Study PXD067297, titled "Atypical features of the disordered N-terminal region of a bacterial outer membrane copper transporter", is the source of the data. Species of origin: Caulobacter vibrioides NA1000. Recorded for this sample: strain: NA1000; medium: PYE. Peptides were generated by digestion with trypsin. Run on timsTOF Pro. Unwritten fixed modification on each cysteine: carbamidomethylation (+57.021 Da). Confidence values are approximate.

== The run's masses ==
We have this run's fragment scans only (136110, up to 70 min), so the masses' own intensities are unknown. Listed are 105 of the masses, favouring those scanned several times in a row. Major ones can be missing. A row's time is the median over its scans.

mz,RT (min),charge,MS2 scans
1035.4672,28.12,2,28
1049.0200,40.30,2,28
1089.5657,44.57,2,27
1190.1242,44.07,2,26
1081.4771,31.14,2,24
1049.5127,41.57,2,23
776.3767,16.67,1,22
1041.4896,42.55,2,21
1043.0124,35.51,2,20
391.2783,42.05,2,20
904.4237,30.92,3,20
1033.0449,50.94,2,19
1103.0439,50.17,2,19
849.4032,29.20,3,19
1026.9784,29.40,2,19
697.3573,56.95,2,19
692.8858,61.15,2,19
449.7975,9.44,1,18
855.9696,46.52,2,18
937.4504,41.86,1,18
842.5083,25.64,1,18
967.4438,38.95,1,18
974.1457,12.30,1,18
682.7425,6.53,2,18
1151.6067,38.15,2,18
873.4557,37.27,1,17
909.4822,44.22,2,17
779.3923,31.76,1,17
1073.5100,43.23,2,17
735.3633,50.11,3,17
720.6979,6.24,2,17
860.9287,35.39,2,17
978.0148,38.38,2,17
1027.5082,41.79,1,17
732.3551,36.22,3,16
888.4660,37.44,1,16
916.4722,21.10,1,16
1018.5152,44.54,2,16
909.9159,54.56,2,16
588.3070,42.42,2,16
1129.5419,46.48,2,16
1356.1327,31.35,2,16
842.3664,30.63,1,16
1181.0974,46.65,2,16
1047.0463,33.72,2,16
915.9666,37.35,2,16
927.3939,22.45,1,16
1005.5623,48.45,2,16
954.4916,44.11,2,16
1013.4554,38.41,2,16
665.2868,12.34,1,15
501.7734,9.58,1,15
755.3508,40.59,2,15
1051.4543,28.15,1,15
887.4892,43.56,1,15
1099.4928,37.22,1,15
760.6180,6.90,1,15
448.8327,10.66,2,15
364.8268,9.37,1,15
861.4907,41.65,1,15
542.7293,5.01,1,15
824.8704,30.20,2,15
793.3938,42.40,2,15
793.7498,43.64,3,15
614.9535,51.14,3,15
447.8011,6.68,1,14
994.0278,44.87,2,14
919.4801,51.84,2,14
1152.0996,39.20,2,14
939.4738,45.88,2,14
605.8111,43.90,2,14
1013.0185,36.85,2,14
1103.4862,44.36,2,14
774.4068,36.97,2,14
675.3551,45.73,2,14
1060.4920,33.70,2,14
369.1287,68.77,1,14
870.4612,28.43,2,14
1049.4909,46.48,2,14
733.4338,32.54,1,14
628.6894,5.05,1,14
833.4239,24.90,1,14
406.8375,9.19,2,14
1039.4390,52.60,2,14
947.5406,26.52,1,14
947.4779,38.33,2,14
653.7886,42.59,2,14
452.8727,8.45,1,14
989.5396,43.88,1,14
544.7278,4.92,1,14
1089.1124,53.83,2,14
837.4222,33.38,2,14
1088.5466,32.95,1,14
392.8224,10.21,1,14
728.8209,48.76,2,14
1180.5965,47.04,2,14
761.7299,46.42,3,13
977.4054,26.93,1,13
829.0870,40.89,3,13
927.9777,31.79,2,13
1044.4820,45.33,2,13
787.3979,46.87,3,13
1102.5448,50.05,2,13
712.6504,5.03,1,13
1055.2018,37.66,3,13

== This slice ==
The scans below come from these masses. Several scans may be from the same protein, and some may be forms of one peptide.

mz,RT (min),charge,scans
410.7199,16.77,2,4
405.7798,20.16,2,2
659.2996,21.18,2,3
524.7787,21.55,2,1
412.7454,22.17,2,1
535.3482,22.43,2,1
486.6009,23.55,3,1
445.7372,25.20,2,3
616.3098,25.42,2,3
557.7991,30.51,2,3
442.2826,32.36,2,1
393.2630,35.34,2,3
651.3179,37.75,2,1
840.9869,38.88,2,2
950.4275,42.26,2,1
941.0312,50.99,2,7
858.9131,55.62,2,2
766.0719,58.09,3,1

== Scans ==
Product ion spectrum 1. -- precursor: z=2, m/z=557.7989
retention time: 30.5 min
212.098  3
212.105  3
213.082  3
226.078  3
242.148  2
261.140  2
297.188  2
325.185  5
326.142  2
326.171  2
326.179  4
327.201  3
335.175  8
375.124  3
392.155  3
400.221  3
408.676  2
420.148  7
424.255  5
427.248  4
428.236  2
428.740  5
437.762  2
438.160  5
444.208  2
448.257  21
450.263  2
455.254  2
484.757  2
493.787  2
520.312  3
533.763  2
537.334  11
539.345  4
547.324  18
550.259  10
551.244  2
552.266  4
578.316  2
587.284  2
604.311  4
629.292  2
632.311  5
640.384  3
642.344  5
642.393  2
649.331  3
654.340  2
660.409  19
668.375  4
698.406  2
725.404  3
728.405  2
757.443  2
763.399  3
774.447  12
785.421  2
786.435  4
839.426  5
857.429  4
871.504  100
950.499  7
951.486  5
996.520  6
Peak annotations:
y3 +MGK	335.18
y4 +L	448.26
y5 +V	547.32
y6 +L	660.41
y7 +N	774.45
y8 +P	871.50
b2-18	226.08
b4-17	438.16
b5-18	550.26
b5-17	551.24
b6-18	649.33
b7-17	763.40
PNL internal	325.19
NPN internal	326.14
NLV internal	327.20
PNLV internal	424.26
PNLVL internal	537.33
PNLVLM internal	668.38
Best match: ENPNLVLMGK (firm)

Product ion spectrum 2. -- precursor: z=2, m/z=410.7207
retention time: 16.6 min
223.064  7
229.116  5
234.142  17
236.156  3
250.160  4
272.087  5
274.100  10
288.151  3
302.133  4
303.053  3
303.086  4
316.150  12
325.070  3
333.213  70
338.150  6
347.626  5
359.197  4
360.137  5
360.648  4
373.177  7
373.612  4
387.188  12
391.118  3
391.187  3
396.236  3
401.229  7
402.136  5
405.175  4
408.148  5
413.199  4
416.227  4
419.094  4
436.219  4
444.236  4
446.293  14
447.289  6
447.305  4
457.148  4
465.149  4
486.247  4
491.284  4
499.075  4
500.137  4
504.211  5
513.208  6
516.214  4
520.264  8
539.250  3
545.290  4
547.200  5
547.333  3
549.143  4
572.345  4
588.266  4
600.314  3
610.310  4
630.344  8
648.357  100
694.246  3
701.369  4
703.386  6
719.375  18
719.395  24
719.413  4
Peak annotations:
y2 +SK	234.14
y3 +V	333.21
y4 +L	446.29
y6 +SD	648.36
y7 +A	719.40
y6-18	630.34
y7-18	701.37
DL internal	229.12
SDL internal	316.15
ASDL internal	387.19
Best match: TASDLVSK (firm)

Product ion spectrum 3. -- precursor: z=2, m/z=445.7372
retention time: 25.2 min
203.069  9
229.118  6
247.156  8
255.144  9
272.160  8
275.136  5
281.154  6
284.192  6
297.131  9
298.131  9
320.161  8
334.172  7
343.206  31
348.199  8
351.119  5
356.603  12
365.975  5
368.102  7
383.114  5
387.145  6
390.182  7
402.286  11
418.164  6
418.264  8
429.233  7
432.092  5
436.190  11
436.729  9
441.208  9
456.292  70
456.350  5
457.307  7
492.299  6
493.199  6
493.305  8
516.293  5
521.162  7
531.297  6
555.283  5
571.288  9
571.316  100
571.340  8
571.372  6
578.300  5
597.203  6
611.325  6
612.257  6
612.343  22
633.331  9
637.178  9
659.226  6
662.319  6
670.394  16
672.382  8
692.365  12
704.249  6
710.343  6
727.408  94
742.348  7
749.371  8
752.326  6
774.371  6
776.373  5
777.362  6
Peak annotations:
y3 +APR	343.21
y4 +I	456.29
y5 +D	571.32
y6 +V	670.39
y7 +G	727.41
b3 +YGV	320.16
y2-17	255.14
p-18^2	436.73
DI internal	229.12
Best match: YGVDIAPR (firm)

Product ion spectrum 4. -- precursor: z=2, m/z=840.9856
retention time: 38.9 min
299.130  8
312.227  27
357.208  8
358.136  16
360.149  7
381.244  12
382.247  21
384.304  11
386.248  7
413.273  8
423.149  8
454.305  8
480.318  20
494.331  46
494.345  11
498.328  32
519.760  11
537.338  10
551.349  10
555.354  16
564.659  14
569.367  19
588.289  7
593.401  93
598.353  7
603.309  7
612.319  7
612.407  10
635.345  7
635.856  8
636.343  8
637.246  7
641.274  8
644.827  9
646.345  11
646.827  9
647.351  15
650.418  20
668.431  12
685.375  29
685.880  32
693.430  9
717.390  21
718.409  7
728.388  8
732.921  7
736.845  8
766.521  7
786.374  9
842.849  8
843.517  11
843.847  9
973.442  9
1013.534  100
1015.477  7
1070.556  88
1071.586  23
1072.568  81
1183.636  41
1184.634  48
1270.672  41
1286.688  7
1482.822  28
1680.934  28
Peak annotations:
y5	646.35
y6 +A	717.39
y9 +PAQ	1013.53
y10 +G	1070.56
y11 +I	1183.64
y12 +S	1270.67
y13^2 +V	685.38
y14 +I	1482.82
b3 +VVI	312.23
b5 +VS	498.33
b7 +IG	668.43
b5-18	480.32
b6-18	593.40
b7-18	650.42
IVSI internal	413.27
y13^2+i	685.88
y11+i	1184.63
Best match: VVIVSIGPAQAQETIR (firm)

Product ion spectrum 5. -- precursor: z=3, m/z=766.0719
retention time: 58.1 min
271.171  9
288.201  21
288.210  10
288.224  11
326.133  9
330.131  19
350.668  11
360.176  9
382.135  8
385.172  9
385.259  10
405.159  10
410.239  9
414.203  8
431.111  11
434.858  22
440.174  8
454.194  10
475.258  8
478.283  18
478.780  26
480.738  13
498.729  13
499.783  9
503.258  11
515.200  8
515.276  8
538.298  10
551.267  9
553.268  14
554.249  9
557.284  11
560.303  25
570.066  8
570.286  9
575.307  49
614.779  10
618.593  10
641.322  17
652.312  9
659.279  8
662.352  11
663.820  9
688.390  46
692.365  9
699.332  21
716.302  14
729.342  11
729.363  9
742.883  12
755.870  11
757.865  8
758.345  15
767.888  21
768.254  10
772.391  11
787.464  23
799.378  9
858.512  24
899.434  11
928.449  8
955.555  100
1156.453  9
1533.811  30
Peak annotations:
y2 +LR	288.20
y5 +TAD	575.31
y6 +I	688.39
y7 +V	787.46
y8 +A	858.51
y9 +P	955.56
y9^2	478.28
b7	699.33
b9 +TV	899.43
b3-18	326.13
b5-18	440.17
b6-18	553.27
DVD internal	330.13
Best match: EVDGGLQTVDVDLPAVITADLR (good)

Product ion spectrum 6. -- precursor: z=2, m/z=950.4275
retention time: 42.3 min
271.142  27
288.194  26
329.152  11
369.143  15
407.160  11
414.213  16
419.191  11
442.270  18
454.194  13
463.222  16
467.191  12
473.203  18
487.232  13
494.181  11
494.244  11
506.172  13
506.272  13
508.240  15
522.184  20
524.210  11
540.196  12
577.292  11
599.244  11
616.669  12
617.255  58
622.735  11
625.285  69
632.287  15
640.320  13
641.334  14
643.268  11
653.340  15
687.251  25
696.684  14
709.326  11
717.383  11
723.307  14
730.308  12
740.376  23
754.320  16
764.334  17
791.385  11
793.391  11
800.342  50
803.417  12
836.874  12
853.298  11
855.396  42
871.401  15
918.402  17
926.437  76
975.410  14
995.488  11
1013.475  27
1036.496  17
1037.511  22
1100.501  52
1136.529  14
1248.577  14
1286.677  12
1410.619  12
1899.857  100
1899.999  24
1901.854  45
Peak annotations:
y4	506.27
y5 +F	653.34
y6 +S	740.38
y7 +D	855.40
y8 +A	926.44
y9 +S	1013.48
y10 +S	1100.50
y12 +YF	1410.62
b7	800.34
y10-64	1036.50
Best match: LDSSSYFSSADSFAM(+15.99)IR (firm)

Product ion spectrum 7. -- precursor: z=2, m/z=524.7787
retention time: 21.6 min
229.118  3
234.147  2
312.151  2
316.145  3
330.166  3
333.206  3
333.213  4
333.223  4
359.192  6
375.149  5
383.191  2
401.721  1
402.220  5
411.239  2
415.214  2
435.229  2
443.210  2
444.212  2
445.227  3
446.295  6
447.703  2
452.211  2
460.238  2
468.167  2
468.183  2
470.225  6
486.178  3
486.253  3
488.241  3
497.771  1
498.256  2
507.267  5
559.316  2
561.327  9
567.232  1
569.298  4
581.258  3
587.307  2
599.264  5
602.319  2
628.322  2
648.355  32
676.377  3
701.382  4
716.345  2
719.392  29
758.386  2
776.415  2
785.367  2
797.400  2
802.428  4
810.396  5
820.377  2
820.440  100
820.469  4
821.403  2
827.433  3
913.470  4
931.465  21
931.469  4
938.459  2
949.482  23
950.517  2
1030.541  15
Compared with scan 2, this peptide measures about 228.12 Da heavier. Recurring here: scan 2's y2, y3, y4, y6 and y7.
Peak annotations:
y2 +SK	234.15
y3 +V	333.21
y4 +L	446.30
y5 +D	561.33
y6 +S	648.36
y7 +A	719.39
y8 +T	820.44
y9 +E	949.48
b2 +VE	229.12
b3 +T	330.17
b7	716.35
y7-18	701.38
y8-18	802.43
y8-18^2	401.72
y9-18	931.47
b3-18	312.15
b4-18	383.19
b5-18	470.23
b8-18	797.40
TASD internal	375.15
Best match: VETASDLVSK (firm)

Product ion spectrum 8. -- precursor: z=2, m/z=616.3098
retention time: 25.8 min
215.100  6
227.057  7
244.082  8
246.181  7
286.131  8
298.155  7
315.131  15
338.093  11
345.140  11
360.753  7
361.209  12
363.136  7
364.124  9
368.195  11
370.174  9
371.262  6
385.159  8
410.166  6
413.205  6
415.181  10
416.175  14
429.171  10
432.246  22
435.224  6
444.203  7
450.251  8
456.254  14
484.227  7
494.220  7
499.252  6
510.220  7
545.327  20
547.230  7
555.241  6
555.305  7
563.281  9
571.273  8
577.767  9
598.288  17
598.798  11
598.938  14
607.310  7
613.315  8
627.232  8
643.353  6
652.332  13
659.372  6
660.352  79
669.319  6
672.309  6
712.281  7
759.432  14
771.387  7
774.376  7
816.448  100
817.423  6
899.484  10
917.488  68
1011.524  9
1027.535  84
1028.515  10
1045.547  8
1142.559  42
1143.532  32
Peak annotations:
y2 +VK	246.18
y3 +N(+0.98)	361.21
y4 +A	432.25
y5 +L	545.33
y6 +D	660.35
y7 +V	759.43
y8 +G	816.45
y9 +T	917.49
y10 +Q	1045.55
b3 +ADQ	315.13
b4 +T	416.18
y9-18	899.48
y9-18^2	450.25
y10-18	1027.54
y10-17	1028.52
y11-18	1142.56
y11-17	1143.53
b6-17	555.24
p-18^2	607.31
DQT internal	345.14
DLAN(+0.98) internal	415.18
Best match: ADQTGVDLAN(+0.98)VK (firm)

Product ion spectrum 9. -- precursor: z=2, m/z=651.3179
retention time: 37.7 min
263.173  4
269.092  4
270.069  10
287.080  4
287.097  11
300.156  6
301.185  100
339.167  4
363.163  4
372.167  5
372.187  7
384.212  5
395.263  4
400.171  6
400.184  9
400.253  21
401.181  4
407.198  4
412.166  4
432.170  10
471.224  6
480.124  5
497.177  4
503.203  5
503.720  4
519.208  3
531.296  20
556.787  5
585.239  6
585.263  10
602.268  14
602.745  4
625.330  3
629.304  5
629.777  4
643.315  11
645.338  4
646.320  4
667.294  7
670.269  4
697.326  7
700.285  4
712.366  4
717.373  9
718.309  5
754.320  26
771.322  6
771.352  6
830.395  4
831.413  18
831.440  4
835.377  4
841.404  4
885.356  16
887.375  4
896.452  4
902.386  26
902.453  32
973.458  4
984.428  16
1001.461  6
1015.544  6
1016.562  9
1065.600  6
Peak annotations:
y3 +PGK	301.19
y4 +V	400.25
y5 +M	531.30
y6 +W	717.37
y7 +N	831.41
y8 +A	902.45
y9 +L	1015.54
b3 +NGD	287.10
b4 +L	400.18
b5 +A	471.22
b6 +N	585.26
b7 +W	771.35
b8 +M	902.39
b9 +V	1001.46
y10-18^2	556.79
b3-18	269.09
b3-17	270.07
b7-17	754.32
b8-17	885.36
b9-17	984.43
a4	372.19
a9	973.46
DLA internal	300.16
ANW internal	372.17
NWM internal	432.17
Best match: NGDLANWMVPGK (firm)

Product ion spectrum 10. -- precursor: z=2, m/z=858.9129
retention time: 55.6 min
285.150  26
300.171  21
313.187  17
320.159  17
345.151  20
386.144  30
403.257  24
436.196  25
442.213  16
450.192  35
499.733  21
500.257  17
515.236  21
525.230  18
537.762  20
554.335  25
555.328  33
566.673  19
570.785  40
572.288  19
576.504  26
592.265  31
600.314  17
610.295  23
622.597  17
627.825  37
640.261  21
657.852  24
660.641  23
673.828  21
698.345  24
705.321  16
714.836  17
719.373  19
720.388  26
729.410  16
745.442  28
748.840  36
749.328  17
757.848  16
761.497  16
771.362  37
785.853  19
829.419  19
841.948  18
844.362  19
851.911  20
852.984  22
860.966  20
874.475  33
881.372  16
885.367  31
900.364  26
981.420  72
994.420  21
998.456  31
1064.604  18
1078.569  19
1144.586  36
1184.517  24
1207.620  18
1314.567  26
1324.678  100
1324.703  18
Peak annotations:
y4	403.26
y7 +GQM	719.37
b3 +QAI	313.19
b10	998.46
b13 +GQM	1314.57
b9-18	881.37
b10-17	981.42
Best match: QAIDGDNNAVGQMLSAL (tentative)

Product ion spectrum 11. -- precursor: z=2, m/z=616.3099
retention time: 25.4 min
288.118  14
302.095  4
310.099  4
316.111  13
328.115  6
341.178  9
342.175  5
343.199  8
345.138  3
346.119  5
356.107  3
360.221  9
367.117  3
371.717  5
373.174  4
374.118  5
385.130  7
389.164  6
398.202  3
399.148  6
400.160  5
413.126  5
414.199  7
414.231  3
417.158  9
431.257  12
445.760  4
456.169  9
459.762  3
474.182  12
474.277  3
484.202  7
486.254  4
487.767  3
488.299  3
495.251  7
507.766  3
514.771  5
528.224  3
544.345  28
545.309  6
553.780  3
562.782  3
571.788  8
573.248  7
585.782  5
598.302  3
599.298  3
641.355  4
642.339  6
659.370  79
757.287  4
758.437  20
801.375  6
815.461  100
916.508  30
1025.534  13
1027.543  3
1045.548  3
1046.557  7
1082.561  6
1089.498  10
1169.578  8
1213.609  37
Peak annotations:
y3 +NVK	360.22
y4 +A	431.26
y5 +L	544.35
y6 +D	659.37
y7 +V	758.44
y8 +G	815.46
y9 +T	916.51
y10 +Q(+0.98)	1045.55
b3 +ADQ(+0.98)	316.11
b4 +T	417.16
b5 +G	474.18
b6 +V	573.25
b8 +DL	801.38
y3-17	343.20
y4-17	414.23
y6-18	641.36
y6-17	642.34
y10-18	1027.54
y10-17^2	514.77
y11-18^2	571.79
b4-18	399.15
b5-18	456.17
a3	288.12
a4	389.16
DLAN internal	414.20
Best match: ADQ(+0.98)TGVDLANVK (firm)

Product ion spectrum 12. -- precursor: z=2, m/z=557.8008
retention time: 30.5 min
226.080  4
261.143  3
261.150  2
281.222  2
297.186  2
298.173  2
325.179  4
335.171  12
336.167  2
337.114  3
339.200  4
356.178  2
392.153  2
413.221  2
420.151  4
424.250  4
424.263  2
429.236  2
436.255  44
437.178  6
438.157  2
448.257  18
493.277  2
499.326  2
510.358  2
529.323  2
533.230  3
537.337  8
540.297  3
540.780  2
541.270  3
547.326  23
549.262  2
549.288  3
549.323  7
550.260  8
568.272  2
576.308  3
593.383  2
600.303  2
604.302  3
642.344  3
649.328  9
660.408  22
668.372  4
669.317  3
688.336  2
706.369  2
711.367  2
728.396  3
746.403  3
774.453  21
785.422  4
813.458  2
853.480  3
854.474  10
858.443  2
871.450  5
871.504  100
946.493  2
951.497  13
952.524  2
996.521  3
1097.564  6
The same precursor as scan 1 and at about the same time. Shared peaks include scan 1's y3, y4, y5, y6, y7 and y8.
Peak annotations:
y3 +MGK	335.17
y4 +L	448.26
y5 +V	547.33
y6 +L	660.41
y7 +N	774.45
y8 +P	871.50
y8^2	436.26
y9^2 +N	493.28
b5	568.27
y8-17	854.47
b2-18	226.08
b4-18	437.18
b4-17	438.16
b5-18	550.26
b6-18	649.33
p-17^2	549.29
PNLVL internal	537.34
Best match: ENPNLVLMGK (firm)

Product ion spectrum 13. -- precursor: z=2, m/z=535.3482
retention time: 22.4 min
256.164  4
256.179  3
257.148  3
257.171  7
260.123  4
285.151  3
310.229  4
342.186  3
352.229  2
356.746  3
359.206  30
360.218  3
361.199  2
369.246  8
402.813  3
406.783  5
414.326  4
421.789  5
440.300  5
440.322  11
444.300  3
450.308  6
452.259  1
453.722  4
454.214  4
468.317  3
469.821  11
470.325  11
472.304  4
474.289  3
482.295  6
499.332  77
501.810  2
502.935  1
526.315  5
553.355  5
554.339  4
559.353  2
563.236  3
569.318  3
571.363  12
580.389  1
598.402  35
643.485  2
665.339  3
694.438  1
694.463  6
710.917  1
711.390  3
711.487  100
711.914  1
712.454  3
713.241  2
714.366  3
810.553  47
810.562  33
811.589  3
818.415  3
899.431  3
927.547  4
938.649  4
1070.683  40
Peak annotations:
y4	499.33
y5 +V	598.40
y6 +L	711.49
y7 +V	810.55
y8 +K	938.65
y8^2	469.82
b3 +MKV	359.21
b5 +LV	571.36
y6-17	694.46
b3-17	342.19
b5-18	553.36
b5-17	554.34
KVLV internal	440.32
y8^2+i	470.33
Best match: MKVLVPVKR (firm)

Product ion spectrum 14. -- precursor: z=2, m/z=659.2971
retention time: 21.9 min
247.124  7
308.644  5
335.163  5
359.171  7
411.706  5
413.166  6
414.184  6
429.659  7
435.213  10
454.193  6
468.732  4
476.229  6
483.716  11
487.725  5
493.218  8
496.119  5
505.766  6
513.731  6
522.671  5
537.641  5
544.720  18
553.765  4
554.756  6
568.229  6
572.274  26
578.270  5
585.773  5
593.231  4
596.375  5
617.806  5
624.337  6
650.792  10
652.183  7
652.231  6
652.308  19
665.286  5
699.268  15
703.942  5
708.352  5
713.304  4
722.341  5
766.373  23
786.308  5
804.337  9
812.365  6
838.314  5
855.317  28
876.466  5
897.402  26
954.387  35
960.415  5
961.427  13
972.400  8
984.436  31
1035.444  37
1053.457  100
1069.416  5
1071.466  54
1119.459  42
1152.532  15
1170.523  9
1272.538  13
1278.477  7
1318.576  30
Peak annotations:
y2 +VE	247.12
y10	1119.46
b3 +VVC	359.17
b7	766.37
b8 +M	897.40
b9 +S	984.44
b10 +S	1071.47
b11 +V	1170.52
b11^2	585.77
y7-17	786.31
b9-18^2	483.72
b10-18	1053.46
b11-18	1152.53
p-17^2	650.79
Best match: VVCGVHNMSSVE (firm)

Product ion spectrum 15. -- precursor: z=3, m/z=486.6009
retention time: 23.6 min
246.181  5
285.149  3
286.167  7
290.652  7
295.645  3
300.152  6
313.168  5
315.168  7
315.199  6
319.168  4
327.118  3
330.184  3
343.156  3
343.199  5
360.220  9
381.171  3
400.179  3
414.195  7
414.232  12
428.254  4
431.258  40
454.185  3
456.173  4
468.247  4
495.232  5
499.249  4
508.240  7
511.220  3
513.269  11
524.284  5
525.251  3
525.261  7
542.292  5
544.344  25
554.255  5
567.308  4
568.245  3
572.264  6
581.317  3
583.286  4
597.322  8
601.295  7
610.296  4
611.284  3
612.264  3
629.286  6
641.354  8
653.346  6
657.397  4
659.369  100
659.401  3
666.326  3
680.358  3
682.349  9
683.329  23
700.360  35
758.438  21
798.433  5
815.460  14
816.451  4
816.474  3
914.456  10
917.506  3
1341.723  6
Relative to scan 11, this peptide measures about 226.18 Da heavier. Shared peaks include scan 11's y3, y4, y5, y6, y7 and y8. Moved by the same mass: that scan's b3 to 542.29 (b5 here), b5 to 700.36 (b7 here).
Peak annotations:
y2 +VK	246.18
y3 +N	360.22
y4 +A	431.26
y5 +L	544.34
y6 +D	659.37
y6^2	330.18
y7 +V	758.44
y8 +G	815.46
b4	414.23
b5 +Q	542.29
b7 +TG	700.36
b9 +VD	914.46
y3-17	343.20
y6-18	641.35
y8-17	798.43
b5-18	524.28
b5-17	525.26
b6-18^2	313.17
b7-18	682.35
b7-17	683.33
DLA internal	300.15
KAD internal	315.17
DLAN internal	414.20
Best match: VKADQTGVDLANVK (firm)

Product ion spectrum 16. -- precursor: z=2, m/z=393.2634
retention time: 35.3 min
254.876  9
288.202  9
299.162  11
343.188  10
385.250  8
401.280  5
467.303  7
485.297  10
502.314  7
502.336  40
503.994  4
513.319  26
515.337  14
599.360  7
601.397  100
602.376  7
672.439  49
Peak annotations:
y2 +LR	288.20
y3 +L	401.28
y4 +T	502.34
y5 +V	601.40
y6 +A	672.44
b4	385.25
Best match: LAVTLLR (firm)

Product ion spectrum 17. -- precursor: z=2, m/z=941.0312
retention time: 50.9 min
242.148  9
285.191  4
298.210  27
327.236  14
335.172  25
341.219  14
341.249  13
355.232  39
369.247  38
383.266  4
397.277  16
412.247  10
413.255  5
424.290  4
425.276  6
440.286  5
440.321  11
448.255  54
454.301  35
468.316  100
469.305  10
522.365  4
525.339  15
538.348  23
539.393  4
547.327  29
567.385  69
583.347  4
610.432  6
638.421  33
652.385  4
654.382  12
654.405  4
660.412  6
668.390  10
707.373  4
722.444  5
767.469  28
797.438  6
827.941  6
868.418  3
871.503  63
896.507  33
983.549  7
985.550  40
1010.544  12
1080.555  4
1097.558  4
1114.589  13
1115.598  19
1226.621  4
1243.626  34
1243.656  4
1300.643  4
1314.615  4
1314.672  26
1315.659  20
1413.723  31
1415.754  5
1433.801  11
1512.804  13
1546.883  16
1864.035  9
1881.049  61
Compared with scan 12, the neutral mass is about 766.46 Da heavier. The peaks in common include scan 12's y3, y4, y5, y6 and y8.
Peak annotations:
y3 +MGK	335.17
y4 +L	448.26
y5 +V	547.33
y6 +L	660.41
y8 +PN	871.50
y9 +N	985.55
y10 +E	1114.59
y11 +E	1243.63
y12 +A	1314.67
y13 +V	1413.72
y13^2	707.37
y14 +V	1512.80
y16^2 +AA	827.94
b3 +LLA	298.21
b4 +A	369.25
b5 +V	468.32
b6 +V	567.39
b7 +A	638.42
b8 +E	767.47
b9 +E	896.51
b10 +N	1010.54
b14	1433.80
b15 +L	1546.88
y10-17	1097.56
y11-17	1226.62
a5	440.32
a6	539.39
p	1881.05
AAV internal	242.15
AAVV internal	341.22
LAAV internal	355.23
NLVL internal	440.29
Best match: LLAAVVAEENPNLVLMGK (firm)

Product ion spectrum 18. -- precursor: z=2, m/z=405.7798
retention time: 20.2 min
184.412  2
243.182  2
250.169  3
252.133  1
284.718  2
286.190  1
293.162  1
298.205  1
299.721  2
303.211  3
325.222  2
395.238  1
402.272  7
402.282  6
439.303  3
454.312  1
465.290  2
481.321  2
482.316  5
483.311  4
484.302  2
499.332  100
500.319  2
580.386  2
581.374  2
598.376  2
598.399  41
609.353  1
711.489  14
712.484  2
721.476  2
Compared with scan 13, this peptide measures about 259.14 Da lighter. Recurring here: that scan's y4, y5 and y6.
Peak annotations:
y2 +KR	303.21
y3 +V	402.28
y4 +P	499.33
y4^2	250.17
y5 +V	598.40
y6 +L	711.49
y2-17	286.19
y4-18	481.32
y5-17	581.37
PVK internal	325.22
Best match: VLVPVKR (firm)

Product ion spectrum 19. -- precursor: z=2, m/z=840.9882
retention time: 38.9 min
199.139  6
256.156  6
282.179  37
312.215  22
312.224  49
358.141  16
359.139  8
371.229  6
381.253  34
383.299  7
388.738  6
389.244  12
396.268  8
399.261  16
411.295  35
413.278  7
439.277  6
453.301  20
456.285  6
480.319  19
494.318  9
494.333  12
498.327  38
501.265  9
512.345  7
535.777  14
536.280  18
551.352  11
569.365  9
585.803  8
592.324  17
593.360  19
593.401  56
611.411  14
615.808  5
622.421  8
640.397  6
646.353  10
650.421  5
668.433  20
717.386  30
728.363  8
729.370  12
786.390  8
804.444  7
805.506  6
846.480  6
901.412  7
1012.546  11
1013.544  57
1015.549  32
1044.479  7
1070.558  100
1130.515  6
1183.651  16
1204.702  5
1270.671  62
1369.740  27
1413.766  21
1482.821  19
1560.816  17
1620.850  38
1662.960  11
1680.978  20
The same precursor as scan 4 and at about the same time. Shared peaks include scan 4's b3, b5, b7, y5, y6, y10, y12 and y14.
Peak annotations:
y5	646.35
y6 +A	717.39
y10	1070.56
y10^2	535.78
y11^2 +I	592.32
y12 +S	1270.67
y13 +V	1369.74
y14 +I	1482.82
b3 +VVI	312.22
b4 +V	411.30
b5 +S	498.33
b6 +I	611.41
b7 +G	668.43
y4-17	501.27
b5-18	480.32
b6-18	593.40
b7-18	650.42
a4	383.30
VIVS internal	399.26
y10^2+i	536.28
Best match: VVIVSIGPAQAQETIR (firm)

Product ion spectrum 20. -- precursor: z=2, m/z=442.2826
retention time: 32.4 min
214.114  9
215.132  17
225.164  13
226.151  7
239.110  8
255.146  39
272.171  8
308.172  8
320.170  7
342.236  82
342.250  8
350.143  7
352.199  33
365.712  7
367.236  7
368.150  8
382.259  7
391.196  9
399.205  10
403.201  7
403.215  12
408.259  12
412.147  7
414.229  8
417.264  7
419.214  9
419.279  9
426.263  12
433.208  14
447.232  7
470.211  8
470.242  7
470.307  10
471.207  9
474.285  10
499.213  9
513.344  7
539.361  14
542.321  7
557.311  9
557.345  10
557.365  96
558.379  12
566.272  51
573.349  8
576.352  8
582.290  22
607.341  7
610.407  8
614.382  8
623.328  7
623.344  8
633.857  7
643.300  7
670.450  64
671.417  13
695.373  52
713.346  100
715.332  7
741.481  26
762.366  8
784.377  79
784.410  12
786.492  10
Peak annotations:
y3 +PLL	342.24
y5 +SK	557.37
y6 +L	670.45
y7 +A	741.48
b3 +AAA	214.11
b5 +LS	414.23
b6 +K	542.32
y5-18	539.36
Best match: AAALSKPLL (firm)

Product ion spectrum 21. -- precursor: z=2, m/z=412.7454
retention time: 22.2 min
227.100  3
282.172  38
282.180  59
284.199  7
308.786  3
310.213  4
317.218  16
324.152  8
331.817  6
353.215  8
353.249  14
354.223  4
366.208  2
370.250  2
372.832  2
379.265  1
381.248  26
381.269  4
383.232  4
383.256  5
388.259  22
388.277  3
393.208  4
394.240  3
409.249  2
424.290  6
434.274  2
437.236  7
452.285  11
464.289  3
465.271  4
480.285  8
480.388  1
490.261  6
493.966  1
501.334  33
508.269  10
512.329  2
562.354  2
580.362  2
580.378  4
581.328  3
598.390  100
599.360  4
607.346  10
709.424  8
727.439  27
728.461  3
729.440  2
Peak annotations:
y3 +VAK	317.22
y4 +A	388.26
y5 +L	501.33
y6 +P	598.39
y7 +E	727.44
b2 +PE	227.10
b3 +P	324.15
b4 +L	437.24
b5 +A	508.27
b6 +V	607.35
y7-18	709.42
b5-18	490.26
PLA internal	282.18
PLAV internal	381.25
PLAVA internal	452.29
Best match: PEPLAVAK (firm)

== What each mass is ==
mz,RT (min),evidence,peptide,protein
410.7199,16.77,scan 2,TASDLVSK,Electron transfer flavoprotein subunit beta (A0A0H3C4K0)
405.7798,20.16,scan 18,VLVPVKR,Electron transfer flavoprotein subunit beta (A0A0H3C4K0)
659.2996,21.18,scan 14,VVCGVHNMSSVE,Acid phosphatase (A0A0H3C548)
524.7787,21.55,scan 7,VETASDLVSK,Electron transfer flavoprotein subunit beta (A0A0H3C4K0)
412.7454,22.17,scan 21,PEPLAVAK,Electron transfer flavoprotein subunit beta (A0A0H3C4K0)
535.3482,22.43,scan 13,MKVLVPVKR,Electron transfer flavoprotein subunit beta (A0A0H3C4K0)
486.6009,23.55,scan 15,VKADQTGVDLANVK,Electron transfer flavoprotein subunit beta (A0A0H3C4K0)
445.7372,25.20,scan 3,YGVDIAPR,Electron transfer flavoprotein subunit beta (A0A0H3C4K0)
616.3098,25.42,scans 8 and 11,ADQ(+0.98)TGVDLANVK,Electron transfer flavoprotein subunit beta (A0A0H3C4K0)
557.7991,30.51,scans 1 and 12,ENPNLVLMGK,Electron transfer flavoprotein subunit beta (A0A0H3C4K0)
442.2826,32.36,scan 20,AAALSKPLL,Acid phosphatase (A0A0H3C548)
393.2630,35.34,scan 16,LAVTLLR,Acid phosphatase (A0A0H3C548)
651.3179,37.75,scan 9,NGDLANWMVPGK,Succinyl-CoA:3-ketoacid-coenzyme A transferase subunit B (A0A0H3C682)
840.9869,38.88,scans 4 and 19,VVIVSIGPAQAQETIR,Electron transfer flavoprotein subunit beta (A0A0H3C4K0)
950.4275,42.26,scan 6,LDSSSYFSSADSFAM(+15.99)IR,Succinyl-CoA:3-ketoacid-coenzyme A transferase subunit B (A0A0H3C682)
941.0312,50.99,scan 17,LLAAVVAEENPNLVLMGK,Electron transfer flavoprotein subunit beta (A0A0H3C4K0)
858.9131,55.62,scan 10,QAIDGDNNAVGQMLSAL (uncertain),"Electron transfer flavoprotein subunit beta (A0A0H3C4K0), if the peptide is right"
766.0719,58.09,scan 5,EVDGGLQTVDVDLPAVITADLR,Electron transfer flavoprotein subunit beta (A0A0H3C4K0)

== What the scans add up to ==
- Scans 1, 2, 3, 4, 5, 7, 8, 11, 12, 13, 15, 17, 18, 19 and 21: 12 peptides of Electron transfer flavoprotein subunit beta (CCNA_00764, A0A0H3C4K0). These scans cover residues 1-9, 19-32, 58-73, 92-117, 158-179, 207-214 and 232-241 of its 248 residues. Scan 10 may belong here too.
- Scans 6 and 9: 2 peptides of Succinyl-CoA:3-ketoacid-coenzyme A transferase subunit B (CCNA_00207, A0A0H3C682). These scans cover residues 77-93 and 110-121 of its 213 residues.
- Scans 14, 16 and 20: 3 peptides of Acid phosphatase (CCNA_00363, A0A0H3C548). These scans cover residues 103-109, 190-201 and 250-258 of its 258 residues.